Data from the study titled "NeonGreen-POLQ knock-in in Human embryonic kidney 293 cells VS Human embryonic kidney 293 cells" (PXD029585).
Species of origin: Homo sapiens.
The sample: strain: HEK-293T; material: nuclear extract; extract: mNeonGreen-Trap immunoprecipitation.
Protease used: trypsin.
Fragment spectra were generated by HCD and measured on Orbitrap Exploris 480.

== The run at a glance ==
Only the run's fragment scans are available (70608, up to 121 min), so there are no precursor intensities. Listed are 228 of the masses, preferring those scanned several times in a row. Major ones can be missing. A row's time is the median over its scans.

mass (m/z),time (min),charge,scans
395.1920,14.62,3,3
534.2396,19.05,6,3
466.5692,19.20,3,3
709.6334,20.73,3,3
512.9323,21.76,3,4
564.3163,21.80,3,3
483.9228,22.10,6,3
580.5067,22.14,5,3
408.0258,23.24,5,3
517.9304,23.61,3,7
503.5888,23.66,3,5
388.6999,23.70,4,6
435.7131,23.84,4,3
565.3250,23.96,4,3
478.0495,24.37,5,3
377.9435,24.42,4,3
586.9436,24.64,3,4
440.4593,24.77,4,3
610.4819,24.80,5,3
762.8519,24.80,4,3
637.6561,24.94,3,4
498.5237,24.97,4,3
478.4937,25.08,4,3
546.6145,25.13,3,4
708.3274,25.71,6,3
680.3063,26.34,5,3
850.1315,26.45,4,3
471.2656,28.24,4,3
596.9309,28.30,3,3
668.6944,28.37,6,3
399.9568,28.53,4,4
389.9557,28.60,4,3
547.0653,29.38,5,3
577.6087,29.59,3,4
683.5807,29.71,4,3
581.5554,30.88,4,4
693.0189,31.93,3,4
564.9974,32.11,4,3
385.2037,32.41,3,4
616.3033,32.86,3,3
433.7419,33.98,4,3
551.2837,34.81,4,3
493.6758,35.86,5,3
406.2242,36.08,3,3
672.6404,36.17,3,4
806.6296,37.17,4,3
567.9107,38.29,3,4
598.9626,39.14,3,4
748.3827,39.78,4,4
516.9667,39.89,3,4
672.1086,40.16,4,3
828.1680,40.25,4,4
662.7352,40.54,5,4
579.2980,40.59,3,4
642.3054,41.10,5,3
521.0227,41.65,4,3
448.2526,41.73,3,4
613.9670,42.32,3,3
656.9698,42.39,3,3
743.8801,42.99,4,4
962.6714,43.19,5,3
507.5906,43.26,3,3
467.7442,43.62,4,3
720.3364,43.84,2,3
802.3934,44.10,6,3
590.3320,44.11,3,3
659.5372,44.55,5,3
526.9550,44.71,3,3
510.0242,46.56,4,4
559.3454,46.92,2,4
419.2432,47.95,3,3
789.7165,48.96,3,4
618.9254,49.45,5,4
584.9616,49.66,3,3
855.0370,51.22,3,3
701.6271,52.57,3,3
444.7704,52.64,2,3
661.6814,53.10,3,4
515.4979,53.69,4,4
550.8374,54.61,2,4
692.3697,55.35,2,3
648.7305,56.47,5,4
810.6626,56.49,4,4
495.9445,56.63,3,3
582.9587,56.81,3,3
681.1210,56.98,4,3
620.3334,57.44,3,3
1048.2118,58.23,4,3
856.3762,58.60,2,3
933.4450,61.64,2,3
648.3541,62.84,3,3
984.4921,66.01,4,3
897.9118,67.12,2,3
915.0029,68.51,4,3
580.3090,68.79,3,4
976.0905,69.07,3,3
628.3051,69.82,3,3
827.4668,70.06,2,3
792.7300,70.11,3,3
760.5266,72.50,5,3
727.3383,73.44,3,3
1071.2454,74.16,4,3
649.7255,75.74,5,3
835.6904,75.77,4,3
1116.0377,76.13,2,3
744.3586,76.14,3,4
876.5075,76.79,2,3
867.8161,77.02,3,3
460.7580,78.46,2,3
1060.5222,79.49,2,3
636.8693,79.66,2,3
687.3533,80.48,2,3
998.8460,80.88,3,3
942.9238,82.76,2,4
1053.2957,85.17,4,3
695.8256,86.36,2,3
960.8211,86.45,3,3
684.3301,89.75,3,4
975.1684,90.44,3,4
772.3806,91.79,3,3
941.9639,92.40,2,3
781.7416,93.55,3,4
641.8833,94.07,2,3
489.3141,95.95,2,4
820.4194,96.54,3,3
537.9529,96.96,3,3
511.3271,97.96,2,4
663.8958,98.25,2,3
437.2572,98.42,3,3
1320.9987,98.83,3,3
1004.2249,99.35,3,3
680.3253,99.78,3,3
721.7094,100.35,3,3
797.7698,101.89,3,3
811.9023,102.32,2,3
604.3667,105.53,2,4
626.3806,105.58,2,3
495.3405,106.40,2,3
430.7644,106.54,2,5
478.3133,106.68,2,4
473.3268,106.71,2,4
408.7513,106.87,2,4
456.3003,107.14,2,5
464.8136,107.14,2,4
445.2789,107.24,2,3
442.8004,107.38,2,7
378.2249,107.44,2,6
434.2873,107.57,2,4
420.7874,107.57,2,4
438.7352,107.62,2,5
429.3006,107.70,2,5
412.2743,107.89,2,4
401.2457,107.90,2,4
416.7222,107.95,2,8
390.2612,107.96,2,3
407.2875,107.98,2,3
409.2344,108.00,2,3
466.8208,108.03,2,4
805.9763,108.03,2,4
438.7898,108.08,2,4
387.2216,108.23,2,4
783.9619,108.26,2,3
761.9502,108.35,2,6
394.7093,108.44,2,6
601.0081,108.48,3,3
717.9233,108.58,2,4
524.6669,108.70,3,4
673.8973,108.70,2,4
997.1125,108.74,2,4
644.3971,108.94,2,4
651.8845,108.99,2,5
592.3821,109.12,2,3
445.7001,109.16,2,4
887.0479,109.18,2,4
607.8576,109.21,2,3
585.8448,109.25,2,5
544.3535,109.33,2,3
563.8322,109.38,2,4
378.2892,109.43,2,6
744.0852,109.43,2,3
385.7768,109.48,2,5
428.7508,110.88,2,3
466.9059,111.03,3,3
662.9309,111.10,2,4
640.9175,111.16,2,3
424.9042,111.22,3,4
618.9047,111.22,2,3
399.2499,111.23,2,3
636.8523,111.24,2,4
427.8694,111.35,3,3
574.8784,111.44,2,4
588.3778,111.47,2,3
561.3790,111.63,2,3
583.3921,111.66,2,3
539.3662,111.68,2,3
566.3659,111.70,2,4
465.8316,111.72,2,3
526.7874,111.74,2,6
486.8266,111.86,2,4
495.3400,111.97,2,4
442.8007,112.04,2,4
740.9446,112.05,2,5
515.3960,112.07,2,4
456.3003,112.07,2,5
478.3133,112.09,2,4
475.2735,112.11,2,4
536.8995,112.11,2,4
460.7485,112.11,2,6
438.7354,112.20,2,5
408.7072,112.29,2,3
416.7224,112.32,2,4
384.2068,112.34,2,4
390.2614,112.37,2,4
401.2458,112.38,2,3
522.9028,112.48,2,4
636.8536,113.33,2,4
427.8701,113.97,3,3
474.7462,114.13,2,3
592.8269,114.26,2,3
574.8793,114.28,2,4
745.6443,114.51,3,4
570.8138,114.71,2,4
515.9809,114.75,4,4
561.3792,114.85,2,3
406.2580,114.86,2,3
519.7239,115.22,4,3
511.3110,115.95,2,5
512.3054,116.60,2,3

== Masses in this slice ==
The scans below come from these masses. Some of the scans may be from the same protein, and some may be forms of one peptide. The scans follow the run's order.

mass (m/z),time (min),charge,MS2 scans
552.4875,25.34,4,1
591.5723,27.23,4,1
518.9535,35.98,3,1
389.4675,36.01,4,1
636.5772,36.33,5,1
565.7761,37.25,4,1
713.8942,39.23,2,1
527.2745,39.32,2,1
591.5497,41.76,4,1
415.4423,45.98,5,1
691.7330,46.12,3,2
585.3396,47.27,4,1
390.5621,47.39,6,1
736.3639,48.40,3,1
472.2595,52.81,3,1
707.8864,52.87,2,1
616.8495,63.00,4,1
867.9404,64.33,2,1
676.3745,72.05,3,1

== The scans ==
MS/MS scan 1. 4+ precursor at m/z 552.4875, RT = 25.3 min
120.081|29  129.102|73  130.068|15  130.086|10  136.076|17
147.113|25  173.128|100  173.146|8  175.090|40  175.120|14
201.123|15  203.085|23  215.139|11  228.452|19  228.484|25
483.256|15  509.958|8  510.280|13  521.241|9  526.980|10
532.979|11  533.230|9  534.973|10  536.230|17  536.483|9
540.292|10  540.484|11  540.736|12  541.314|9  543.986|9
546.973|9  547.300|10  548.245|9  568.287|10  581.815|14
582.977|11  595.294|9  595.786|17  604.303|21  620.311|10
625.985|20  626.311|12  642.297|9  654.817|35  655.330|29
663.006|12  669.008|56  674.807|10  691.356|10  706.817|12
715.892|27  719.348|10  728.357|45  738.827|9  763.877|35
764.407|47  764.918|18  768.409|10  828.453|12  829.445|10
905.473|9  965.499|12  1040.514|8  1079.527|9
Peak annotations: none made
Interpretation: no reliable match

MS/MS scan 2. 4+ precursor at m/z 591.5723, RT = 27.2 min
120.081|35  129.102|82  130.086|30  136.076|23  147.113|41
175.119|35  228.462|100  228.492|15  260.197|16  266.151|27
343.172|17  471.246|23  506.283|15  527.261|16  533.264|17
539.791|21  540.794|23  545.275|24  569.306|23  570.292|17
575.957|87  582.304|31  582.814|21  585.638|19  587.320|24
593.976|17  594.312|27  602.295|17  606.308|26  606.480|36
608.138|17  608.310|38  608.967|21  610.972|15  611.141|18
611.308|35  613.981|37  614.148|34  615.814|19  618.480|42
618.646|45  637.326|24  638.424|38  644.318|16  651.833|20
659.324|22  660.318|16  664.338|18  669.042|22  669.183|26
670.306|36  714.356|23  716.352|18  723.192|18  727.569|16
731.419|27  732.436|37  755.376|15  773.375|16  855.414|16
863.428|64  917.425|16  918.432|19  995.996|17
Peak annotations: y1 = 147.113, y2 = 260.197, y6 = 638.424, b9^2+ = 539.791, b11^2+ = 651.833, b14^3+ = 533.264, b15^2+ = 863.428, b15^3+ = 575.957, b18^2+ = 995.996, b18^3+ = 664.338, y1-H2O = 129.102, y1-NH3 = 130.086, b13-NH3^2+ = 755.376, parent-NH3^4+ = 587.320, PPA internal = 266.151
Interpretation: RRPSVPQEQHSHSAQPPALLK (0.90)

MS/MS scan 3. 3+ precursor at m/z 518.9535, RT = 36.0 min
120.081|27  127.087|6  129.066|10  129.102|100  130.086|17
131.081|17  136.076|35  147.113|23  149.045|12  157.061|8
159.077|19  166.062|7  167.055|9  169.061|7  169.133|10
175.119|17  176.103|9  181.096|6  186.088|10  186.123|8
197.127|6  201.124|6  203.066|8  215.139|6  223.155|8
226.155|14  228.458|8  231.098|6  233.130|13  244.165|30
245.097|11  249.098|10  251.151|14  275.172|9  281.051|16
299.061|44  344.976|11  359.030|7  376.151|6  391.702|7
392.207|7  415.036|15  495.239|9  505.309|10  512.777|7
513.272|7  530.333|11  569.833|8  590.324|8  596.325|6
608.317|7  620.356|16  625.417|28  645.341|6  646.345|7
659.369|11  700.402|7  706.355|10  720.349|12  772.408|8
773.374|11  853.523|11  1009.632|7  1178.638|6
Peak annotations: y1 = 175.119, y5 = 625.417, y7 = 853.523, y9^2+ = 505.309, y10^2+ = 569.833, y11^2+ = 620.356, b2 = 203.066, parent-NH3^3+ = 513.272
Interpretation: SDITEGVDIPKKPR (0.90)

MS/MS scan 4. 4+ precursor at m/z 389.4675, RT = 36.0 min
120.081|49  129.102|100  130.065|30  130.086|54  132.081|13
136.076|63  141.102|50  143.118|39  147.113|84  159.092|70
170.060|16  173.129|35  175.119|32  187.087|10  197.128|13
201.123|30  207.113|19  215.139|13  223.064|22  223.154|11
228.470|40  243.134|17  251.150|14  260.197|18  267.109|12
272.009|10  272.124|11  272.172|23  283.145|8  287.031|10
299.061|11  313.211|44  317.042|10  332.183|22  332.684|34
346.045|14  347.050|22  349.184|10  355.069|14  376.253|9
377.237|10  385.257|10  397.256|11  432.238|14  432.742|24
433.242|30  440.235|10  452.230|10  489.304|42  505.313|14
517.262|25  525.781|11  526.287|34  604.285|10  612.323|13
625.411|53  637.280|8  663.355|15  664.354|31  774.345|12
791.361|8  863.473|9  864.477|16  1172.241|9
Same neutral mass as scan 3, in a different charge state and at about the same time. Recurring here: that scan's y1, y5 and y9^2+.
Peak annotations: y1 = 175.119, y2 = 272.172, y5 = 625.411, y5^2+ = 313.211, y9^2+ = 505.313
Interpretation: SDITEGVDIPKKPR (0.90)

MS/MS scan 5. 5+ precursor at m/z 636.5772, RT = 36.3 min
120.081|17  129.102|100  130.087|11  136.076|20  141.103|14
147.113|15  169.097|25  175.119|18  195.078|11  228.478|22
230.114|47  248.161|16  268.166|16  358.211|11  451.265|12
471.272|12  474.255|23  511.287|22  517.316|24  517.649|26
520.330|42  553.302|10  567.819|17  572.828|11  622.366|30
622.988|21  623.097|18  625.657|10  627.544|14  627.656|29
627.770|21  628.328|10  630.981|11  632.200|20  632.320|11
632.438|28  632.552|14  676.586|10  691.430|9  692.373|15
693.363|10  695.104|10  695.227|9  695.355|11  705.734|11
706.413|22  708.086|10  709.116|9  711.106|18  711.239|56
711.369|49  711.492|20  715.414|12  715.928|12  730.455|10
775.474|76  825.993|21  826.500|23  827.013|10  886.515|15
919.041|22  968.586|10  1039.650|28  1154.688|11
Peak annotations: y1 = 147.113, y2 = 248.161, y4 = 474.255, y6 = 730.455, y9 = 1039.650, y9^2+ = 520.330, y10 = 1154.688, y12^2+ = 691.430, y14^2+ = 775.474, y14^3+ = 517.316, y15^2+ = 825.993, y17^2+ = 919.041, y18^2+ = 968.586, b2 = 230.114, b3 = 358.211, b11^2+ = 572.828, b12^2+ = 622.366, b14^2+ = 715.414, y1-H2O = 129.102, y1-NH3 = 130.087, b14-H2O^2+ = 706.413, PAV internal = 268.166, QKPP internal = 451.265, PAVKD internal = 511.287, y14^3+ isotope = 517.649, y15^2+ isotope = 826.500
Interpretation: TQKPPQKPAPAVVSVTPAVKDPLVKKPETK (0.99)

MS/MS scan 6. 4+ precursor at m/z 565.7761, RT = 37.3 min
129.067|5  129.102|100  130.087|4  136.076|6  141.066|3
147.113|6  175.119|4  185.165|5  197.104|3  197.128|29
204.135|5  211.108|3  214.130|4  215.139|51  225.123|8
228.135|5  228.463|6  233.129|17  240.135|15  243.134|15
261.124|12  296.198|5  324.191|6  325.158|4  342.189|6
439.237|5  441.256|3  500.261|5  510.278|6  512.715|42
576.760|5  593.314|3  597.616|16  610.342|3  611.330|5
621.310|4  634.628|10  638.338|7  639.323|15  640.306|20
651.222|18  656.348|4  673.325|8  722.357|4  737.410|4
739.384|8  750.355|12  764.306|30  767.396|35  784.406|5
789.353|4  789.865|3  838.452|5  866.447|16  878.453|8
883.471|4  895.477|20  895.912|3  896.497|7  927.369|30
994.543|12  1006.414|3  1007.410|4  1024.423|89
Peak annotations: y1 = 175.119, b9 = 1024.423, b9^2+ = 512.715, b10^2+ = 576.760, y12-H2O^2+ = 638.338, b9-H2O = 1006.414, b9-NH3 = 1007.410, immonium Y = 136.076
Interpretation: KPYDCKECGKSFSSLGNLQR (0.60); or another sequence or form (0.40)

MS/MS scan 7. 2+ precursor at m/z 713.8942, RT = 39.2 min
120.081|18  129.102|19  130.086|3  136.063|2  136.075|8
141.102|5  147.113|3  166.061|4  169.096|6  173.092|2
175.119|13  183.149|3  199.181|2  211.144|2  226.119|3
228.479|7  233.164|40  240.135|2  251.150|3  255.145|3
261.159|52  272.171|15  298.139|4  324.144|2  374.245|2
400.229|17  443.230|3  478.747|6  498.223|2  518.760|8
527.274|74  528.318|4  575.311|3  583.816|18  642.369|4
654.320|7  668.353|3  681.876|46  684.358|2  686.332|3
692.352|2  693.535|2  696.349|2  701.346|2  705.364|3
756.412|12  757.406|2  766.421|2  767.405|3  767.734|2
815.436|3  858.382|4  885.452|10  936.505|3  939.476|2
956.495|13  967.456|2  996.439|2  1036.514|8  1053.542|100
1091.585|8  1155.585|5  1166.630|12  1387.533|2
Peak annotations: y1 = 175.119, y3 = 400.229, y4 = 528.318, y5 = 642.369, y6 = 756.412, y7 = 885.452, y7^2+ = 443.230, y8 = 956.495, y8^2+ = 478.747, y9 = 1053.542, y9^2+ = 527.274, y10 = 1166.630, y10^2+ = 583.816, b2 = 261.159, b3 = 374.245, y9-NH3 = 1036.514, y9-NH3^2+ = 518.760, y10-NH3^2+ = 575.311, b7-H2O = 767.405, a2 = 233.164, PA-CO internal = 141.102, PA internal = 169.096, LP-CO internal = 183.149, LP internal = 211.144, PQ internal = 226.119, PAE internal = 298.139, PAENNK internal = 654.320, immonium F = 120.081
Interpretation: FLLPAENNKPQR (0.98)

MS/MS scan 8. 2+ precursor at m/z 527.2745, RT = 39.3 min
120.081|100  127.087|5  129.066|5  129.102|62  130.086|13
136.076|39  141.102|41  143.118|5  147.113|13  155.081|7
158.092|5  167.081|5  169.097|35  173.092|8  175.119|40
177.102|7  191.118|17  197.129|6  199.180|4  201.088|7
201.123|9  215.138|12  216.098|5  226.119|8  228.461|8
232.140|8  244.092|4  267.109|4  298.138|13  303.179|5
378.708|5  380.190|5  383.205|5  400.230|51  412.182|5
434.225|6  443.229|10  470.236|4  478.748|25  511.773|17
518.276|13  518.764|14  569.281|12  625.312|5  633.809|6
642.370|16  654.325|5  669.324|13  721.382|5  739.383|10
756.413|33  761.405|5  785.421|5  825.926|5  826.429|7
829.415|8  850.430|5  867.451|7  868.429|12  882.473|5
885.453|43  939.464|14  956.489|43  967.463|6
Compared with scan 7, the neutral mass is about 373.24 Da lighter. Recurring here: that scan's y1, y3, y5, y6, y7, y7^2+, y8 and y8^2+.
Peak annotations: y1 = 175.119, y2 = 303.179, y3 = 400.230, y5 = 642.370, y6 = 756.413, y6^2+ = 378.708, y7 = 885.453, y7^2+ = 443.229, y8 = 956.489, y8^2+ = 478.748, b2 = 169.097, b3 = 298.138, b4 = 412.182, b6 = 654.325, y1-NH3 = 158.092, y3-NH3 = 383.205, y6-NH3 = 739.383, y7-H2O = 867.451, y7-NH3 = 868.429, y7-H2O^2+ = 434.225, y8-NH3 = 939.464, y8-NH3^2+ = 470.236, a2 = 141.102, parent-H2O^2+ = 518.276, parent-NH3^2+ = 518.764, AE-CO internal = 173.092, AE internal = 201.088, EN-CO internal = 216.098, PQ internal = 226.119, EN internal = 244.092
Interpretation: PAENNKPQR (0.99)

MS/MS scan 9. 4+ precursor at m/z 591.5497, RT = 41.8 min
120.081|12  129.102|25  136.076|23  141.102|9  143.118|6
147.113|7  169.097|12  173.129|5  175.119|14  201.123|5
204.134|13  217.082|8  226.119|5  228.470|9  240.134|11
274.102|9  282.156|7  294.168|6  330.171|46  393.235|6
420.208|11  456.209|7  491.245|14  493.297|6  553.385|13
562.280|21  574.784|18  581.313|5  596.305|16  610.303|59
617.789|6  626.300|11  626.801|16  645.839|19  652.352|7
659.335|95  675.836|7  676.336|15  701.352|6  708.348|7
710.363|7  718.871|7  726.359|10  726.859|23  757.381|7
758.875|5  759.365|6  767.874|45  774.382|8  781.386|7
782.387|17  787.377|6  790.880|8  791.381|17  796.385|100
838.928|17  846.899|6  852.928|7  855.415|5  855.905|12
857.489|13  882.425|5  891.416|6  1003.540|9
Peak annotations: y1 = 147.113, y2 = 204.134, y4 = 420.208, y5 = 491.245, y6 = 562.280, y7 = 659.335, y7^2+ = 330.171, b10^2+ = 574.784, b11^2+ = 610.303, b13^2+ = 710.363, b14^2+ = 767.874, b15^2+ = 796.385, b16^2+ = 852.928, y1-H2O = 129.102, b13-H2O^2+ = 701.352, b14-H2O^2+ = 758.875, b14-NH3^2+ = 759.365, b15-H2O^2+ = 787.377, PA-CO internal = 141.102, PA internal = 169.097, VT-CO internal = 173.129, VT internal = 201.123, TD internal = 217.082, PAA internal = 240.134, TDG internal = 274.102, PAASE internal = 456.209, immonium Y = 136.076
Interpretation: RAQRPTATYCAVTDGIPAASEGK (0.99)

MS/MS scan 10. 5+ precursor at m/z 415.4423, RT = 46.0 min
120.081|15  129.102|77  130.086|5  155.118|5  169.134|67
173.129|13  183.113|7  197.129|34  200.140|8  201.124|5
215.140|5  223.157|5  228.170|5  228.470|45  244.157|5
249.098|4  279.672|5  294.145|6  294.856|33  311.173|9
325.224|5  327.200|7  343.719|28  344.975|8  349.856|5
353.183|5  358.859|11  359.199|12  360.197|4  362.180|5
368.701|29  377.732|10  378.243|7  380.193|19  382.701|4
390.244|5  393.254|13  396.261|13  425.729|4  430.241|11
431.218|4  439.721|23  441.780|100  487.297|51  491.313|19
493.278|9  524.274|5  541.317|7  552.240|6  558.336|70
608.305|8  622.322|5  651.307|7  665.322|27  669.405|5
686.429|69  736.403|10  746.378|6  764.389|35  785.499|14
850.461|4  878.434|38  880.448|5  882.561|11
Peak annotations: y3 = 390.244, y4 = 487.297, y4^2+ = 244.157, y5 = 558.336, y5^2+ = 279.672, y6 = 686.429, y6^2+ = 343.719, y7 = 785.499, y7^2+ = 393.254, y8 = 882.561, y8^2+ = 441.780, y8^3+ = 294.856, y9^2+ = 491.313, b3 = 380.193, b4 = 493.278, b5 = 608.305, b6 = 665.322, b7 = 764.389, b7^2+ = 382.701, b8 = 878.434, b8^2+ = 439.721, y1-H2O = 129.102, y1-NH3 = 130.086, y5-NH3 = 541.317, y6-NH3 = 669.405, b3-H2O = 362.180, b7-H2O = 746.378, a2 = 215.140, a7 = 736.403, VP-CO internal = 169.134, TV-CO internal = 173.129, TV-H2O internal = 183.113, VP internal = 197.129, KA internal = 200.140, TV internal = 201.124, VK internal = 228.170, PVK internal = 325.224, VNL internal = 327.200, PVKA internal = 396.261
Interpretation: LEHIDGVNLTVPVKAPSRK (0.99)

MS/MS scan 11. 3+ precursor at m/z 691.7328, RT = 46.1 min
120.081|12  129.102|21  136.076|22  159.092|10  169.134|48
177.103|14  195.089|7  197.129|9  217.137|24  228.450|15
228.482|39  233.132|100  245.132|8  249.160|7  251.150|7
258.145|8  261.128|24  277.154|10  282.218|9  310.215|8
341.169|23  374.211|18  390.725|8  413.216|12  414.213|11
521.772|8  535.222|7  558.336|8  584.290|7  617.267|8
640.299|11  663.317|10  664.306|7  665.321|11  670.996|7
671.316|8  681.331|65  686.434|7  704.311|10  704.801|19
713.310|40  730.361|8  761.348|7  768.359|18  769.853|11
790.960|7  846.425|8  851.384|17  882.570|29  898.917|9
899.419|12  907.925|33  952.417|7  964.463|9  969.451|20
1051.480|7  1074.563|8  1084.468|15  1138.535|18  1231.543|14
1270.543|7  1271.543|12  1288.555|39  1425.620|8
The same neutral mass as scan 10, at another charge and at about the same time. The peaks in common include scan 10's b6, y5 and y6.
Peak annotations: y5 = 558.336, y6 = 686.434, y15^2+ = 790.960, b6 = 665.321, y1-H2O = 129.102, b10-H2O = 1074.563
Interpretation: LEHIDGVNLTVPVKAPSRK (0.60); or another sequence or form (0.40)

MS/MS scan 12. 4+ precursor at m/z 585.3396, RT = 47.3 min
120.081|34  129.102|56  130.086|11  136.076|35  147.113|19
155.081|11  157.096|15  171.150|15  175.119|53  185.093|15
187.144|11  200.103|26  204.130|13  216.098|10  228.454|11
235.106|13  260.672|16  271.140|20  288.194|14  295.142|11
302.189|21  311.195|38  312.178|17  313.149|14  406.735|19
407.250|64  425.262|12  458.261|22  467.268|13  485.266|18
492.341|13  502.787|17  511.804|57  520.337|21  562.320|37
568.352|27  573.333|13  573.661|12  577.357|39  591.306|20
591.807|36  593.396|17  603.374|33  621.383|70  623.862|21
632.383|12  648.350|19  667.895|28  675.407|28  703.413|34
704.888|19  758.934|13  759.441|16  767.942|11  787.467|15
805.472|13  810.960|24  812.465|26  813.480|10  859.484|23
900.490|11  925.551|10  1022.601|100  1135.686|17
Peak annotations: y1 = 175.119, y2 = 312.178, y3 = 425.262, y4 = 562.320, y5 = 675.407, y6 = 812.465, y6^2+ = 406.735, y7 = 925.551, y8 = 1022.601, y8^2+ = 511.804, y9 = 1135.686, y9^2+ = 568.352, y11^2+ = 667.895, y12^2+ = 703.413, y14^2+ = 810.960, y15^2+ = 859.484, b3 = 407.250, b3^2+ = 204.130, b4 = 520.337, b4^2+ = 260.672, b5 = 621.383, b5^2+ = 311.195, b7 = 805.472, b8^2+ = 467.268, b9^2+ = 502.787, y10-NH3^2+ = 623.862, y13-NH3^2+ = 758.934, b5-H2O = 603.374, b5-H2O^2+ = 302.189, b8-H2O^2+ = 458.261, a4 = 492.341, PS-CO internal = 157.096, PS internal = 185.093, QA internal = 200.103, SQ internal = 216.098, QAA internal = 271.140, PSQ-H2O internal = 295.142, PSQ internal = 313.149, y13-NH3^2+ isotope = 759.441
Interpretation: RLHLTPSQAAQLPLHLHLHR (0.99)

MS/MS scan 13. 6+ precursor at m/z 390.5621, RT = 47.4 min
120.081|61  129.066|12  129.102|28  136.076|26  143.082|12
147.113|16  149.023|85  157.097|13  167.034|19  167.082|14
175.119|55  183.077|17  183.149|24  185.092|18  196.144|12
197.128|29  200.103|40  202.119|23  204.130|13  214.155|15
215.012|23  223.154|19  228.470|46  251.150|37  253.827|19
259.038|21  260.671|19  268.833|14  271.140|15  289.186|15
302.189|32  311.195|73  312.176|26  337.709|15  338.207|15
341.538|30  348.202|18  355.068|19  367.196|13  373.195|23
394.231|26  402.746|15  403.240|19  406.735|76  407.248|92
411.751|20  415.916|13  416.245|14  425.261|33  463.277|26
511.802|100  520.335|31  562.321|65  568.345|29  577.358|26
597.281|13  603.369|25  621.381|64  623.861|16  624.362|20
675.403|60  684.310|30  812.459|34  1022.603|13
The same neutral mass as scan 12, in a different charge state and at about the same time. Shared peaks include that scan's y3, y4, y5, y6, y6^2+, y8, y8^2+ and y9^2+.
Peak annotations: y1 = 175.119, y2 = 312.176, y3 = 425.261, y4 = 562.321, y5 = 675.403, y5^2+ = 338.207, y6 = 812.459, y6^2+ = 406.735, y7^2+ = 463.277, y8 = 1022.603, y8^2+ = 511.802, y8^3+ = 341.538, y9^2+ = 568.345, b3 = 407.248, b3^2+ = 204.130, b4 = 520.335, b4^2+ = 260.671, b5 = 621.381, b5^2+ = 311.195, b7^2+ = 403.240, y10-NH3^2+ = 623.861, b5-H2O = 603.369, b5-H2O^2+ = 302.189, b7-H2O^2+ = 394.231, AA internal = 143.082, PS-CO internal = 157.097, PS-H2O internal = 167.082, PS internal = 185.092, QA internal = 200.103, LH-CO internal = 223.154, LH internal = 251.150, QAA internal = 271.140, PLH internal = 348.202, y10-NH3^2+ isotope = 624.362
Interpretation: RLHLTPSQAAQLPLHLHLHR (0.99)

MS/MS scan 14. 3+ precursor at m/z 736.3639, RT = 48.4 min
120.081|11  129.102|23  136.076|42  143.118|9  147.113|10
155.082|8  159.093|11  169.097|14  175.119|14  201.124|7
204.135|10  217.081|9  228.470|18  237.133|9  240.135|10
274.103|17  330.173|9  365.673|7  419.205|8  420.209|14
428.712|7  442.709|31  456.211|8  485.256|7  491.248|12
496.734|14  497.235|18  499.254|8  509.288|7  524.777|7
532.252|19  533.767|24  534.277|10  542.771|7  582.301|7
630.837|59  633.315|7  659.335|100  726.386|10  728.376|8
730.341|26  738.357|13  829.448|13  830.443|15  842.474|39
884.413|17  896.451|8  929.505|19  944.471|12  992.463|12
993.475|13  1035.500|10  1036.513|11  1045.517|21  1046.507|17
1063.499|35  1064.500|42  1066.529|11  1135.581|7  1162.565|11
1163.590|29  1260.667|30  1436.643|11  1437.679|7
Against scan 9, the neutral mass is about 156.10 Da lighter. Shared peaks include scan 9's y1, y2, y4, y5, y7 and y7^2+. Shifted by that mass, divided by the ion's charge: scan 9's b10^2+ to 496.734 (b9^2+ here), b11^2+ to 532.252 (b10^2+ here).
Peak annotations: y1 = 147.113, y2 = 204.135, y4 = 420.209, y5 = 491.248, y7 = 659.335, y7^2+ = 330.173, y9 = 829.448, y10 = 944.471, y11 = 1045.517, b7 = 726.386, b9 = 992.463, b9^2+ = 496.734, b10 = 1063.499, b10^2+ = 532.252, b11 = 1162.565, y1-H2O = 129.102, b20-H2O^2+ = 993.475, a10 = 1035.500, PAA internal = 240.135, TDG internal = 274.103, PAASE internal = 456.211, immonium Y = 136.076, a10 isotope = 1036.513, b10 isotope = 1064.500
Interpretation: AQRPTATYCAVTDGIPAASEGK (0.99)

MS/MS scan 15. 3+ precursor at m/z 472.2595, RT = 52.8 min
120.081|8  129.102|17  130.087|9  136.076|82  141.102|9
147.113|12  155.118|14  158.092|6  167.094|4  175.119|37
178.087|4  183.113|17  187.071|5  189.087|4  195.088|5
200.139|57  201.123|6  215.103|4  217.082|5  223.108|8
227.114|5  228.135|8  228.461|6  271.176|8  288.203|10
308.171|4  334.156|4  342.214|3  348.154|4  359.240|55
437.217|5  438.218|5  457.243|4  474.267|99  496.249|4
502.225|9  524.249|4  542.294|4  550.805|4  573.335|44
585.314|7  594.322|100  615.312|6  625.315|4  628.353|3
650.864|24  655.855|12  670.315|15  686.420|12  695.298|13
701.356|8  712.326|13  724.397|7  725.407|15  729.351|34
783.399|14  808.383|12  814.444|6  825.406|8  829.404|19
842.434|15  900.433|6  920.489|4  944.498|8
Peak annotations: y1 = 175.119, y2 = 288.203, y3 = 359.240, y4 = 474.267, y5 = 573.335, y6 = 686.420, y8 = 944.498, y9^2+ = 550.805, y10^2+ = 594.322, y11^2+ = 650.864, b2 = 228.135, b6 = 729.351, b7 = 842.434, y1-NH3 = 158.092, y2-NH3 = 271.176, y3-NH3 = 342.214, y4-NH3 = 457.243, y9-NH3^2+ = 542.294, y10-H2O^2+ = 585.314, b6-NH3 = 712.326, b7-NH3 = 825.406, a2 = 200.139, a6 = 701.356, a7 = 814.444, LS-H2O internal = 183.113, DA internal = 187.071, LS internal = 201.123, VD internal = 215.103, SREE internal = 502.225
Interpretation: NLSREELVDALR (0.99)

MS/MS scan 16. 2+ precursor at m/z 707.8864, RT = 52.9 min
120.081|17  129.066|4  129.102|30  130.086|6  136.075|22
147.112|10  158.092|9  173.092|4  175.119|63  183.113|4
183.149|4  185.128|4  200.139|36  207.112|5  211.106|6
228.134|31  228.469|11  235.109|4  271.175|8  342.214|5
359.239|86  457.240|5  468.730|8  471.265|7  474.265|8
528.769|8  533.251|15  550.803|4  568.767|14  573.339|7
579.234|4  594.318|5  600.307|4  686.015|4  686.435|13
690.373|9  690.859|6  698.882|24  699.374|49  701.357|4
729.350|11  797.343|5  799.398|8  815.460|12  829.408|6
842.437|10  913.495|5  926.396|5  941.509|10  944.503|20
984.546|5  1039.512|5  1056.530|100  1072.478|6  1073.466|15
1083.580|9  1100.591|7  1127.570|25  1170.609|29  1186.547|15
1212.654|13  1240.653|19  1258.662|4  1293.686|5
Same neutral mass as scan 15, at another charge and at about the same time. The peaks in common include scan 15's b7, y1, y3, y4, y5, y8, y9^2+ and y10^2+.
Peak annotations: y1 = 175.119, y3 = 359.239, y4 = 474.265, y5 = 573.339, y7 = 815.460, y8 = 944.503, y9 = 1100.591, y9^2+ = 550.803, y10^2+ = 594.318, b2 = 228.134, b4 = 471.265, b5 = 600.307, b6 = 729.350, b7 = 842.437, b8 = 941.509, b9 = 1056.530, b9^2+ = 528.769, b10 = 1127.570, b11 = 1240.653, y1-NH3 = 158.092, y2-NH3 = 271.175, y3-NH3 = 342.214, y4-NH3 = 457.240, y9-NH3 = 1083.580, y10-NH3 = 1170.609, b2-NH3 = 211.106, b9-NH3 = 1039.512, a2 = 200.139, a6 = 701.357, a11 = 1212.654, parent-H2O^2+ = 698.882, parent-NH3^2+ = 699.374, AL internal = 185.128
Interpretation: NLSREELVDALR (0.99)

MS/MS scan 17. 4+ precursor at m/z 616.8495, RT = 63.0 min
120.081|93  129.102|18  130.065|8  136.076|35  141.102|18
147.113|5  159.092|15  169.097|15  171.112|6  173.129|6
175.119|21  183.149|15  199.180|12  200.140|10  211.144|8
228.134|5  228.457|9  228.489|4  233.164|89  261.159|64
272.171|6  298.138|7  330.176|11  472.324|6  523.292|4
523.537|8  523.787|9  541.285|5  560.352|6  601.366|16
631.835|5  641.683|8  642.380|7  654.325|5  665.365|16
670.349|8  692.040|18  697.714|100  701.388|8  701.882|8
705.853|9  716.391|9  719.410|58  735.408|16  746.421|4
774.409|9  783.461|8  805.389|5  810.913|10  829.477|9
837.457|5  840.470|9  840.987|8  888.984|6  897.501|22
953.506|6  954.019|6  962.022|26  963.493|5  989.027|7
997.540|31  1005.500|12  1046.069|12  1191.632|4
Relative to scan 7, this peptide measures about 1037.60 Da heavier. Shared peaks include scan 7's b2 and y1. Shifted by that mass, divided by the ion's charge: that scan's y7^2+ to 962.022 (y16^2+ here), y8^2+ to 997.540 (y17^2+ here), y9^2+ to 1046.069 (y18^2+ here).
Peak annotations: y1 = 175.119, y4 = 472.324, y5 = 601.366, y6 = 716.391, y7 = 829.477, y12^2+ = 719.410, y13^2+ = 783.461, y15^2+ = 897.501, y16^2+ = 962.022, y16^3+ = 641.683, y17^2+ = 997.540, y17^3+ = 665.365, y18^2+ = 1046.069, y18^3+ = 697.714, y18^4+ = 523.537, y19^3+ = 735.408, b2 = 261.159, y15-NH3^2+ = 888.984, y16-NH3^2+ = 953.506, y17-NH3^2+ = 989.027, a2 = 233.164, PA-CO internal = 141.102, PA internal = 169.097, LP-CO internal = 183.149, QV-CO internal = 200.140, LP internal = 211.144, QV internal = 228.134, PAE internal = 298.138, immonium F = 120.081, y18^4+ isotope = 523.787
Interpretation: FLLPAENNKPQRQVLDEALLR (0.99)

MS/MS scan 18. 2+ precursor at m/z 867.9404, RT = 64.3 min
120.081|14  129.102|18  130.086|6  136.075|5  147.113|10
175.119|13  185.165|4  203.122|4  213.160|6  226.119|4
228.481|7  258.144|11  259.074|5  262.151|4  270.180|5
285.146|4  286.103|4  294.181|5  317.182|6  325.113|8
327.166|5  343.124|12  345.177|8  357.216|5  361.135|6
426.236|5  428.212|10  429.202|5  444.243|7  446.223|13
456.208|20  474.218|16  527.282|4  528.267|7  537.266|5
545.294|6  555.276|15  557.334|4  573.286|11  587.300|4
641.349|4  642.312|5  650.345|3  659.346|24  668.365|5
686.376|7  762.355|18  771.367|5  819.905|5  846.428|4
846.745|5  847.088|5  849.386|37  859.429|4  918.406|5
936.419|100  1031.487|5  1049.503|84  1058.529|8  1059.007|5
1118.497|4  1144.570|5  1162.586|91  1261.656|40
Peak annotations: y1 = 175.119, y2 = 262.151, y6 = 659.346, y7 = 762.355, y8 = 849.386, y9 = 936.419, y10 = 1049.503, y11 = 1162.586, y12 = 1261.656, b4 = 361.135, b5 = 474.218, b6 = 573.286, b7 = 686.376, y9-H2O = 918.406, y10-H2O = 1031.487, y11-H2O = 1144.570, b3-H2O = 286.103, b4-H2O = 343.124, b5-H2O = 456.208, b6-H2O = 555.276, b7-H2O = 668.365, a5 = 446.223, a6 = 545.294, parent-NH3^2+ = 859.429, LV-CO internal = 185.165, LV internal = 213.160, PQ internal = 226.119, SGL internal = 258.144, GLV internal = 270.180, PQT internal = 327.166, SSGL internal = 345.177
Interpretation: ESSGLVLLSSCPQTASR (0.99)

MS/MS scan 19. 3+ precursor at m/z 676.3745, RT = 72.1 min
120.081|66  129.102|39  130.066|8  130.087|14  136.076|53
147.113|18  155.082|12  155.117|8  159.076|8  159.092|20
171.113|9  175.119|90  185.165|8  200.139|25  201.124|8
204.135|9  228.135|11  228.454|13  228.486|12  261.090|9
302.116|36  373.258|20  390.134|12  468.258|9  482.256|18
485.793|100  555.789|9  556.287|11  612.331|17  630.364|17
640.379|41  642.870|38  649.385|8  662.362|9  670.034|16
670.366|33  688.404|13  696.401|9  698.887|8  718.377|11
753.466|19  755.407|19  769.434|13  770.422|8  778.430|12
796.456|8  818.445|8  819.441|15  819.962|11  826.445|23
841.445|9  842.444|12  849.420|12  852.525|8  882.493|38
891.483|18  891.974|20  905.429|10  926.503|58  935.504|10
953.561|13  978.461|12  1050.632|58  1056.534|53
Peak annotations: y1 = 175.119, y6 = 630.364, y9^2+ = 485.793, y12^2+ = 649.385, y14^2+ = 778.430, b2 = 228.135, b7 = 842.444, b9 = 1056.534, b12^2+ = 698.887, b17^2+ = 926.503, y7-NH3 = 769.434, y9-NH3 = 953.561, y12-H2O^2+ = 640.379, y16-NH3^2+ = 891.483, a2 = 200.139, parent-H2O^3+ = 670.034, parent-NH3^3+ = 670.366, AV internal = 171.113, LS internal = 201.124
Interpretation: NLSREELVDALRAAVVDR via the M+1 peak (0.90)

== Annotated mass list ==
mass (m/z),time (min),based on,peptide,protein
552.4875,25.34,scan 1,unknown,-
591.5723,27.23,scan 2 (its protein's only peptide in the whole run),RRPSVPQEQHSHSAQPPALLK,ZNF213 (rests on one peptide)
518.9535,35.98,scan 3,SDITEGVDIPKKPR,INTS12
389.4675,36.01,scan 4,SDITEGVDIPKKPR,INTS12
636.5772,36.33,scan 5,TQKPPQKPAPAVVSVTPAVKDPLVKKPETK,INTS12
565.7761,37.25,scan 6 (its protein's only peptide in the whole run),KPYDCKECGKSFSSLGNLQR (uncertain),"ZNF443, if the peptide is right (rests on one peptide)"
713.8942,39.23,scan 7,FLLPAENNKPQR,RPUSD3
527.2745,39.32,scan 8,PAENNKPQR,RPUSD3
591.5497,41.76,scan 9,RAQRPTATYCAVTDGIPAASEGK,RPUSD3
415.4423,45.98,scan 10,LEHIDGVNLTVPVKAPSRK,RPUSD3
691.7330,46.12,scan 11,LEHIDGVNLTVPVKAPSRK (uncertain),"RPUSD3, if the peptide is right"
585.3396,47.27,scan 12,RLHLTPSQAAQLPLHLHLHR,RPUSD3
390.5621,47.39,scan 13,RLHLTPSQAAQLPLHLHLHR,RPUSD3
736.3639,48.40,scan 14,AQRPTATYCAVTDGIPAASEGK,RPUSD3
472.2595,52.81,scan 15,NLSREELVDALR,RPUSD3
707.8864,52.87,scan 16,NLSREELVDALR,RPUSD3
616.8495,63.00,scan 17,FLLPAENNKPQRQVLDEALLR,RPUSD3
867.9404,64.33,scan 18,ESSGLVLLSSCPQTASR,RPUSD3
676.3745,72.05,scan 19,NLSREELVDALRAAVVDR via the M+1 peak,RPUSD3

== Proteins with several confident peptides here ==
- Scans 3, 4 and 5: 2 peptides of Integrator complex subunit 12 (INTS12, Q96CB8). These scans cover residues 106-119 and 223-252 of its 462 residues.
- Scans 7, 8, 9, 10, 12, 13, 14, 15, 16, 17, 18 and 19: 10 peptides of Mitochondrial mRNA pseudouridine synthase RPUSD3 (RPUSD3, Q6P087). These scans cover residues 69-86, 137-153, 163-185, 192-210 and 276-316 of its 351 residues. Scan 11 may belong here too.